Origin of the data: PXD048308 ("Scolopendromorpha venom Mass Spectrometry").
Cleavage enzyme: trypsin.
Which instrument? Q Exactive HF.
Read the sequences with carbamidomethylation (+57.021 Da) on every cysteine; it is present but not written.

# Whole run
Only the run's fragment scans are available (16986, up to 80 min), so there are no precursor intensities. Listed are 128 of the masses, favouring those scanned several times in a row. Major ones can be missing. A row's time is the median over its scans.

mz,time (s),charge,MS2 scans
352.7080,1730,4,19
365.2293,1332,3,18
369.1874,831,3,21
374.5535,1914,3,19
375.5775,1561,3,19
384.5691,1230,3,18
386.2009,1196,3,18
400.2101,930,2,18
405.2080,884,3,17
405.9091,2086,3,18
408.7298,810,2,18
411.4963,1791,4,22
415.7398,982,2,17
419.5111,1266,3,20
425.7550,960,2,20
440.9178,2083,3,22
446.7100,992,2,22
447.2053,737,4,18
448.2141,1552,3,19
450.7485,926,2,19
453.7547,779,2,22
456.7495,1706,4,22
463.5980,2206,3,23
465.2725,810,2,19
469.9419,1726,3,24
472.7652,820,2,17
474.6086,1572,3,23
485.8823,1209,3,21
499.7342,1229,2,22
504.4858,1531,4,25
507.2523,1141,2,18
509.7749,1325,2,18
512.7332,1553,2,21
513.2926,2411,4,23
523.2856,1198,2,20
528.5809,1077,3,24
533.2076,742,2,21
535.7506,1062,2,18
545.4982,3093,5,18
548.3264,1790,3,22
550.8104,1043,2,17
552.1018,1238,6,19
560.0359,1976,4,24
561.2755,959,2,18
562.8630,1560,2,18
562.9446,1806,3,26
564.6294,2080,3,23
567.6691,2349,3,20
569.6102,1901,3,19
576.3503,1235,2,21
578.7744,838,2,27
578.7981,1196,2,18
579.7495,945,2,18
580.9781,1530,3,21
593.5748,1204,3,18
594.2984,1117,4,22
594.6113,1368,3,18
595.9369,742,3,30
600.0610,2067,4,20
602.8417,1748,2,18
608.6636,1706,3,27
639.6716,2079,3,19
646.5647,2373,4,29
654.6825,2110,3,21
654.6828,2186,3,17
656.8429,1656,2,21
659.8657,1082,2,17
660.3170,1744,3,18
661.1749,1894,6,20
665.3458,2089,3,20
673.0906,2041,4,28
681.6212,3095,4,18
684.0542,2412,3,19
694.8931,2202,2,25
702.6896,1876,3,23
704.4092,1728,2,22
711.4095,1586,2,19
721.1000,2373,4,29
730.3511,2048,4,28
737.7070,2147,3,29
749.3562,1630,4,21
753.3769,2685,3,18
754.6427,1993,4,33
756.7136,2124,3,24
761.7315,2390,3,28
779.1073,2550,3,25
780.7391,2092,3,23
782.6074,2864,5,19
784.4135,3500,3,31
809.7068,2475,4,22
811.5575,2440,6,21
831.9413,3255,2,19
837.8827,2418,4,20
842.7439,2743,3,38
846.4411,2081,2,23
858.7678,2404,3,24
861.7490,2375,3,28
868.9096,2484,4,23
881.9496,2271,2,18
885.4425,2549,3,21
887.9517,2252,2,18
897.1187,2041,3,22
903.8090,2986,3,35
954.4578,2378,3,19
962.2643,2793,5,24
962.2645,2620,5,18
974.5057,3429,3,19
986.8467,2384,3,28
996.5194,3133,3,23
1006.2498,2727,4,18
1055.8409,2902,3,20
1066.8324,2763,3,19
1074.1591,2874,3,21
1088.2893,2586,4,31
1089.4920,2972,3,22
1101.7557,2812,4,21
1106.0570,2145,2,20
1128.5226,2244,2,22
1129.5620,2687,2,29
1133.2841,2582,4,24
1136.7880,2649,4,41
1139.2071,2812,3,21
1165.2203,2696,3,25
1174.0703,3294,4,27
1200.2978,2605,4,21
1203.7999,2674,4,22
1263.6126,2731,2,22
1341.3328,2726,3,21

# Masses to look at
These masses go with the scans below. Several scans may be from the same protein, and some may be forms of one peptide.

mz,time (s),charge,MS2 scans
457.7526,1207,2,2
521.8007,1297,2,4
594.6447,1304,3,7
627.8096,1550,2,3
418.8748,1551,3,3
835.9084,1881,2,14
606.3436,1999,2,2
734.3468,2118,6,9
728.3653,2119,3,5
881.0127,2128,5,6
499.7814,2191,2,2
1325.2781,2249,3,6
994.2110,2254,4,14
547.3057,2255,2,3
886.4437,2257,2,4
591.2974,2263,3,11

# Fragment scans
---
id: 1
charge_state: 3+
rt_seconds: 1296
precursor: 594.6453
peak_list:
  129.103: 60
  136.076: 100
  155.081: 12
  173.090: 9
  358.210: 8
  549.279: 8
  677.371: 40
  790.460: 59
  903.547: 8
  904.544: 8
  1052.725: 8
Putative peptide: EAGEKNSYIIYRPGGK, high
From: Venom protein (A0A646QDU8, Hemiscolopendra marginata)
Peak assignments: 129.103 [y1-H2O+] | 136.076 [Y immonium] | 155.081 [internal PG] | 173.090 [a2+] | 358.210 [y4+] | 677.371 [y6+] | 790.460 [y7+] | 903.547 [y8+] | 904.544 [y8+ iso1]

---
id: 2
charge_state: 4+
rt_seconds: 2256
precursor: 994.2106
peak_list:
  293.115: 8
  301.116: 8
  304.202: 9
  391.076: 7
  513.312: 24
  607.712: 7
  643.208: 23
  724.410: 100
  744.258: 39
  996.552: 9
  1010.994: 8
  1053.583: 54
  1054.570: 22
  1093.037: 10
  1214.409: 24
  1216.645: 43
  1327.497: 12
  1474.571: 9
Putative peptide: CDTEHTPEEDLFTSKYEYVGENLYGGSKPNPLQR, high
From: Cysteine-rich venom protein (A0A646QGS6, Hemiscolopendra marginata)
Peak assignments: 513.312 [y4+] | 607.712 [b10++] | 643.208 [b5+] | 724.410 [y6+] | 744.258 [b6+] | 996.552 [y9+] | 1010.994 [y18++] | 1053.583 [y10+] | 1214.409 [b10+] | 1216.645 [y11+] | 1327.497 [b11+] | 1474.571 [b12+]

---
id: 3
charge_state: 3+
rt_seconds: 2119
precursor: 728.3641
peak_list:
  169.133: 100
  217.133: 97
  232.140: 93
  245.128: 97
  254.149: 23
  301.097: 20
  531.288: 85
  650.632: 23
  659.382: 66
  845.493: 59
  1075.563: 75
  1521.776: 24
Putative peptide: FPVGTCPSYVTESVKGLEGR, high
From: Venom protein (A0A646QDU8, Hemiscolopendra marginata)
Peak assignments: 217.133 [a2+] | 232.140 [y2+] | 245.128 [b2+] | 254.149 [internal PVG] | 531.288 [y5+] | 659.382 [y6+] | 1075.563 [y10+] | 1521.776 [y14+]

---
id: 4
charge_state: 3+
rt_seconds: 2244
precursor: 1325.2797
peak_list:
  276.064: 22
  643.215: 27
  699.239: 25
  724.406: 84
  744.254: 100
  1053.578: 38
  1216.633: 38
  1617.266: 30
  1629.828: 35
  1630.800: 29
The same neutral mass as scan 2, at another charge and at about the same time. Shared peaks include scan 2's b5+, b6+, y6+, y10+ and y11+.
Putative peptide: CDTEHTPEEDLFTSKYEYVGENLYGGSKPNPLQR, low
From: Cysteine-rich venom protein (A0A646QGS6, Hemiscolopendra marginata), if the peptide is right
Peak assignments: 276.064 [b2+] | 643.215 [b5+] | 724.406 [y6+] | 744.254 [b6+] | 1053.578 [y10+] | 1216.633 [y11+] | 1629.828 [y15+]

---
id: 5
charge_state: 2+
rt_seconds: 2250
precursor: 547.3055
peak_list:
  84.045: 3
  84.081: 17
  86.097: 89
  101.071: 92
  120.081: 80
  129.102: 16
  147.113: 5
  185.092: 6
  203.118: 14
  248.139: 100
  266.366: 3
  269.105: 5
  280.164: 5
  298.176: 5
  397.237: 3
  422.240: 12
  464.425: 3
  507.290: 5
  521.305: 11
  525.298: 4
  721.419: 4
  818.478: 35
Putative peptide: not identified

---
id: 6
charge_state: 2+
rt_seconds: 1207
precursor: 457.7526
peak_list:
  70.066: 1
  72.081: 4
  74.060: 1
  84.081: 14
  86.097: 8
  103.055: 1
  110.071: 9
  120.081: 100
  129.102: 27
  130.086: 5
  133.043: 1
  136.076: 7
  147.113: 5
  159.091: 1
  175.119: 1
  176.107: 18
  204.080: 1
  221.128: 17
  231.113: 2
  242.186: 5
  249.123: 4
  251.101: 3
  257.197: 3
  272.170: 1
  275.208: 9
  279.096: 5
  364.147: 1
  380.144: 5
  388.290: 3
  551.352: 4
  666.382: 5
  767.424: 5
Putative peptide: FTDYLKK, very high
From: Venom protein (A0A646QDU8, Hemiscolopendra marginata)
Peak assignments: 74.060 [T immonium] | 84.081 [K-NH3 immonium] | 86.097 [L/I immonium] | 120.081 [F immonium] | 129.102 [y1-H2O+] | 130.086 [y1-NH3+] | 136.076 [Y immonium] | 147.113 [y1+] | 221.128 [a2+] | 231.113 [b2-H2O+] | 242.186 [internal LK] | 249.123 [b2+] | 251.101 [internal DY-CO] | 257.197 [y2-H2O+] | 275.208 [y2+] | 279.096 [internal DY] | 364.147 [b3+] | 380.144 [internal TDY] | 388.290 [y3+] | 551.352 [y4+] | 666.382 [y5+] | 767.424 [y6+]

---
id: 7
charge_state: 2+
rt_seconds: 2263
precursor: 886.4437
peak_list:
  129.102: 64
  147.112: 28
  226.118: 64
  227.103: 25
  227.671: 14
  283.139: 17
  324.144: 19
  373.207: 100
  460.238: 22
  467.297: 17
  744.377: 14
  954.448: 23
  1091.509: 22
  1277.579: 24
Putative peptide: IGPQVWHFAEFSPEK, high
From: Venom protein (A0A646QDU8, Hemiscolopendra marginata)
Peak assignments: 129.102 [y1-H2O+] | 147.112 [y1+] | 226.118 [internal PQ] | 227.103 [internal PE] | 283.139 [internal GPQ] | 324.144 [internal WH] | 373.207 [y3+] | 460.238 [y4+] | 954.448 [y8+] | 1091.509 [y9+] | 1277.579 [y10+]

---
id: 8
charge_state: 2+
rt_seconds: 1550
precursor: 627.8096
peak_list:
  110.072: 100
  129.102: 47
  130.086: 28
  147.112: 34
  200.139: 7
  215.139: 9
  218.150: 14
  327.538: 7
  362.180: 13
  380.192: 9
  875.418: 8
Putative peptide: ELHWDNEIAK, high
From: Cysteine-rich venom protein (A0A646QGS6, Hemiscolopendra marginata)
Peak assignments: 110.072 [H immonium] | 129.102 [y1-H2O+] | 130.086 [y1-NH3+] | 147.112 [y1+] | 200.139 [y2-H2O+] | 215.139 [a2+] | 218.150 [y2+] | 362.180 [b3-H2O+] | 380.192 [b3+] | 875.418 [y7+]

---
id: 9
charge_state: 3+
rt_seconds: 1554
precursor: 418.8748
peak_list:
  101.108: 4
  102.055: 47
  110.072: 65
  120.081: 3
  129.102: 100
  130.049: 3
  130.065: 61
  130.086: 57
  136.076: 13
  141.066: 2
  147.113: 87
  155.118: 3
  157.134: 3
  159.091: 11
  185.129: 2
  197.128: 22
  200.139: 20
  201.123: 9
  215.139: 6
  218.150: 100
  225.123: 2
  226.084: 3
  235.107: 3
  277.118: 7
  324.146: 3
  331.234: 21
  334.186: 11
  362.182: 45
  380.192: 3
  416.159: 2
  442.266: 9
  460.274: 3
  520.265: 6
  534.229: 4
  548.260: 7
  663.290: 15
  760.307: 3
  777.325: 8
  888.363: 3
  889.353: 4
Same neutral mass as scan 8, in a different charge state and at about the same time. The peaks in common include scan 8's b3+, y1+ and y2+.
Putative peptide: ELHWDNEIAK, very high
From: Cysteine-rich venom protein (A0A646QGS6, Hemiscolopendra marginata)
Peak assignments: 101.108 [K immonium] | 102.055 [a1+] | 110.072 [H immonium] | 129.102 [y1-H2O+] | 130.086 [y1-NH3+] | 147.113 [y1+] | 157.134 [internal IA-CO] | 159.091 [W immonium] | 185.129 [internal IA] | 200.139 [y2-H2O+] | 201.123 [y2-NH3+] | 215.139 [a2+] | 218.150 [y2+] | 225.123 [b2-H2O+] | 324.146 [internal HW] | 331.234 [y3+] | 362.182 [b3-H2O+] | 380.192 [b3+] | 416.159 [internal WDN] | 442.266 [y4-H2O+] | 460.274 [y4+] | 548.260 [b4-H2O+] | 663.290 [b5-H2O+] | 777.325 [b6-H2O+]

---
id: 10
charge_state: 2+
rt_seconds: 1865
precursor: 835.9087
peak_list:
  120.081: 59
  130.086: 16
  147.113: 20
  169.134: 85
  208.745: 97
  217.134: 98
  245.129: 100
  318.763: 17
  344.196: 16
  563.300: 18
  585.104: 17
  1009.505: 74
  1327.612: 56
Compared with scan 3, the neutral mass is about 512.27 Da lighter. Shared peaks include scan 3's b2+. Shifted by that mass: that scan's y6+ to 147.113 (y1+ here), y10+ to 563.300 (y5+ here), y14+ to 1009.505 (y9+ here).
Putative peptide: FPVGTCPSYVTESVK, high
From: Venom protein (A0A646QDU8, Hemiscolopendra marginata)
Peak assignments: 120.081 [F immonium] | 130.086 [y1-NH3+] | 147.113 [y1+] | 217.134 [a2+] | 245.129 [b2+] | 344.196 [b3+] | 563.300 [y5+] | 1009.505 [y9+] | 1327.612 [y12+]

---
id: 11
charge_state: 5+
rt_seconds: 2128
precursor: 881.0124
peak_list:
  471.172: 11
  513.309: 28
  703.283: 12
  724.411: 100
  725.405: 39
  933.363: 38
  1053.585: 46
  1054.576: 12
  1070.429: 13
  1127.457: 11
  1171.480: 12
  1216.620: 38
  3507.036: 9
Relative to scan 2, the neutral mass is about 427.21 Da heavier. Shared peaks include that scan's y4+, y6+, y10+ and y11+. Moved by the same mass: that scan's b5+ to 1070.429 (b9+ here), b6+ to 1171.480 (b10+ here).
Putative peptide: AAERCDTEHTPEEDLFTSKYEYVGENLYGGSKPNPLQR, low
From: Cysteine-rich venom protein (A0A646QGS6, Hemiscolopendra marginata), if the peptide is right
Peak assignments: 471.172 [internal PEED] | 513.309 [y4+] | 703.283 [b6+] | 724.411 [y6+] | 933.363 [b8+] | 1053.585 [y10+] | 1070.429 [b9+] | 1171.480 [b10+] | 1216.620 [y11+]

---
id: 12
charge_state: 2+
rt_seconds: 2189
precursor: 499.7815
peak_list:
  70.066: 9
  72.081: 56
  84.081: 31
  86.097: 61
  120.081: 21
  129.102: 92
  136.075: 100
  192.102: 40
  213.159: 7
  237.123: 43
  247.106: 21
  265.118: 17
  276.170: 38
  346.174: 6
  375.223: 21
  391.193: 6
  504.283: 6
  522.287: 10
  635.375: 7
Putative peptide: YTVIFKDL, very high
From: Venom protein (A0A646QCV0, Hemiscolopendra marginata)
Peak assignments: 72.081 [V immonium] | 84.081 [K-NH3 immonium] | 86.097 [L/I immonium] | 120.081 [F immonium] | 136.075 [Y immonium] | 213.159 [internal VI] | 237.123 [a2+] | 247.106 [b2-H2O+] | 265.118 [b2+] | 276.170 [internal FK] | 346.174 [b3-H2O+] | 375.223 [y3+] | 504.283 [y4-H2O+] | 522.287 [y4+] | 635.375 [y5+]

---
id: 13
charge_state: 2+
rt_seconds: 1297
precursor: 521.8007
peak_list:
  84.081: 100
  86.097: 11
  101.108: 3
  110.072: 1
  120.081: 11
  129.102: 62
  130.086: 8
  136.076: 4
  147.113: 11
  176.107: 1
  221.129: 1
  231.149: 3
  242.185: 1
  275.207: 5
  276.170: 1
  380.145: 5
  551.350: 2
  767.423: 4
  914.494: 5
Against scan 6, this peptide measures about 128.10 Da heavier. The peaks in common include scan 6's y1+, y2+, y4+ and y6+.
Putative peptide: KFTDYLKK, very high
From: Venom protein (A0A646QDU8, Hemiscolopendra marginata)
Peak assignments: 84.081 [K-NH3 immonium] | 86.097 [L/I immonium] | 101.108 [a1+] | 120.081 [F immonium] | 129.102 [y1-H2O+] | 130.086 [y1-NH3+] | 136.076 [Y immonium] | 147.113 [y1+] | 275.207 [y2+] | 276.170 [b2+] | 380.145 [internal TDY] | 551.350 [y4+] | 767.423 [y6+] | 914.494 [y7+]

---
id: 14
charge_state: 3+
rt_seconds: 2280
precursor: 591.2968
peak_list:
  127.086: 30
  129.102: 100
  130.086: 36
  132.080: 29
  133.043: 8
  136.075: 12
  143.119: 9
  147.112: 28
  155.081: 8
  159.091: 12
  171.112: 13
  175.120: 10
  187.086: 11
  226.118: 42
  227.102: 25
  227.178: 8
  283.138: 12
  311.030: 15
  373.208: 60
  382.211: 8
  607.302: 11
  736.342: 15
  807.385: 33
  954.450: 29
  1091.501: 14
Same neutral mass as scan 7, in a different charge state and at about the same time. The peaks in common include that scan's y1+, y3+, y8+ and y9+.
Putative peptide: IGPQVWHFAEFSPEK, very high
From: Venom protein (A0A646QDU8, Hemiscolopendra marginata)
Peak assignments: 127.086 [internal GP-CO] | 129.102 [y1-H2O+] | 130.086 [y1-NH3+] | 143.119 [a2+] | 147.112 [y1+] | 155.081 [internal GP] | 159.091 [W immonium] | 171.112 [b2+] | 226.118 [internal PQ] | 227.102 [internal PE] | 283.138 [internal GPQ] | 373.208 [y3+] | 607.302 [y5+] | 736.342 [y6+] | 807.385 [y7+] | 954.450 [y8+] | 1091.501 [y9+]

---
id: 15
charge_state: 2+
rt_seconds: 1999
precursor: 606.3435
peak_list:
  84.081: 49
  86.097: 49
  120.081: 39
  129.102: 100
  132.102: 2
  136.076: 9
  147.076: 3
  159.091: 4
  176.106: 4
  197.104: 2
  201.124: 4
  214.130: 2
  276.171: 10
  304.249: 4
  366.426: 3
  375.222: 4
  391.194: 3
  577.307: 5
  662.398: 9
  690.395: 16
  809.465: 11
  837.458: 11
Putative peptide: GRYTVIFKDL, very high
From: Venom protein (A0A646QCV0, Hemiscolopendra marginata)
Peak assignments: 84.081 [K-NH3 immonium] | 86.097 [L/I immonium] | 120.081 [F immonium] | 132.102 [y1+] | 136.076 [Y immonium] | 197.104 [b2-NH3+] | 201.124 [internal TV] | 214.130 [b2+] | 276.171 [internal FK] | 375.222 [y3+] | 391.194 [internal FKD] | 577.307 [b5+] | 662.398 [a6+] | 690.395 [b6+] | 809.465 [a7+] | 837.458 [b7+]

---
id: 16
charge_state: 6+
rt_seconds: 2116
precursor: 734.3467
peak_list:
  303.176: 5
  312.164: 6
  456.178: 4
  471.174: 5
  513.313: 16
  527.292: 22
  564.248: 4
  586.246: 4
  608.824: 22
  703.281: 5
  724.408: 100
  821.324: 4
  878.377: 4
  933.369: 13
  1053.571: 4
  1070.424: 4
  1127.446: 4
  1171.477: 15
Relative to scan 2, this peptide measures about 427.22 Da heavier. Shared peaks include that scan's y4+, y6+ and y10+. Moved by the same mass, divided by the ion's charge: that scan's b5+ to 1070.424 (b9+ here), b6+ to 1171.477 (b10+ here), b10++ to 821.324 (b14++ here).
Putative peptide: AAERCDTEHTPEEDLFTSKYEYVGENLYGGSKPNPLQR, high
From: Cysteine-rich venom protein (A0A646QGS6, Hemiscolopendra marginata)
Peak assignments: 303.176 [y2+] | 456.178 [internal YEY] | 471.174 [internal PEED] | 513.313 [y4+] | 527.292 [y10++] | 586.246 [b10++] | 608.824 [y11++] | 703.281 [b6+] | 724.408 [y6+] | 821.324 [b14++] | 933.369 [b8+] | 1053.571 [y10+] | 1070.424 [b9+] | 1171.477 [b10+]

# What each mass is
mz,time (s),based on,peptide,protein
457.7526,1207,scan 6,FTDYLKK,Venom protein (A0A646QDU8)
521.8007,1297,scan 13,KFTDYLKK,Venom protein (A0A646QDU8)
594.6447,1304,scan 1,EAGEKNSYIIYRPGGK,Venom protein (A0A646QDU8)
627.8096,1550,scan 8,ELHWDNEIAK,Cysteine-rich venom protein (A0A646QGS6)
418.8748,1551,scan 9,ELHWDNEIAK,Cysteine-rich venom protein (A0A646QGS6)
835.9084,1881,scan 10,FPVGTCPSYVTESVK,Venom protein (A0A646QDU8)
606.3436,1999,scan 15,GRYTVIFKDL,Venom protein (A0A646QCV0)
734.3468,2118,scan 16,AAERCDTEHTPEEDLFTSKYEYVGENLYGGSKPNPLQR,Cysteine-rich venom protein (A0A646QGS6)
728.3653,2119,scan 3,FPVGTCPSYVTESVKGLEGR,Venom protein (A0A646QDU8)
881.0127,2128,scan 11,AAERCDTEHTPEEDLFTSKYEYVGENLYGGSKPNPLQR (uncertain),"Cysteine-rich venom protein (A0A646QGS6), if the peptide is right"
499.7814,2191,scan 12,YTVIFKDL,Venom protein (A0A646QCV0)
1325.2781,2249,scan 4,CDTEHTPEEDLFTSKYEYVGENLYGGSKPNPLQR (uncertain),"Cysteine-rich venom protein (A0A646QGS6), if the peptide is right"
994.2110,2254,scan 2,CDTEHTPEEDLFTSKYEYVGENLYGGSKPNPLQR,Cysteine-rich venom protein (A0A646QGS6)
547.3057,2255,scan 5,unassigned,-
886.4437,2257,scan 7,IGPQVWHFAEFSPEK,Venom protein (A0A646QDU8)
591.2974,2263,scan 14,IGPQVWHFAEFSPEK,Venom protein (A0A646QDU8)

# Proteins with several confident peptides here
- Scans 1, 3, 6, 7, 10, 13 and 14: 6 peptides of Venom protein (A0A646QDU8, Hemiscolopendra marginata). These scans cover residues 20-39, 89-104 and 152-174 of its 178 residues.
- Scans 2, 8, 9 and 16: 3 peptides of Cysteine-rich venom protein (A0A646QGS6, Hemiscolopendra marginata). These scans cover residues 66-75 and 80-117 of its 210 residues. Scans 4 and 11 may belong here too.
- Scans 12 and 15: 2 peptides of Venom protein (A0A646QCV0, Hemiscolopendra marginata). These scans cover residues 71-80 of its 80 residues.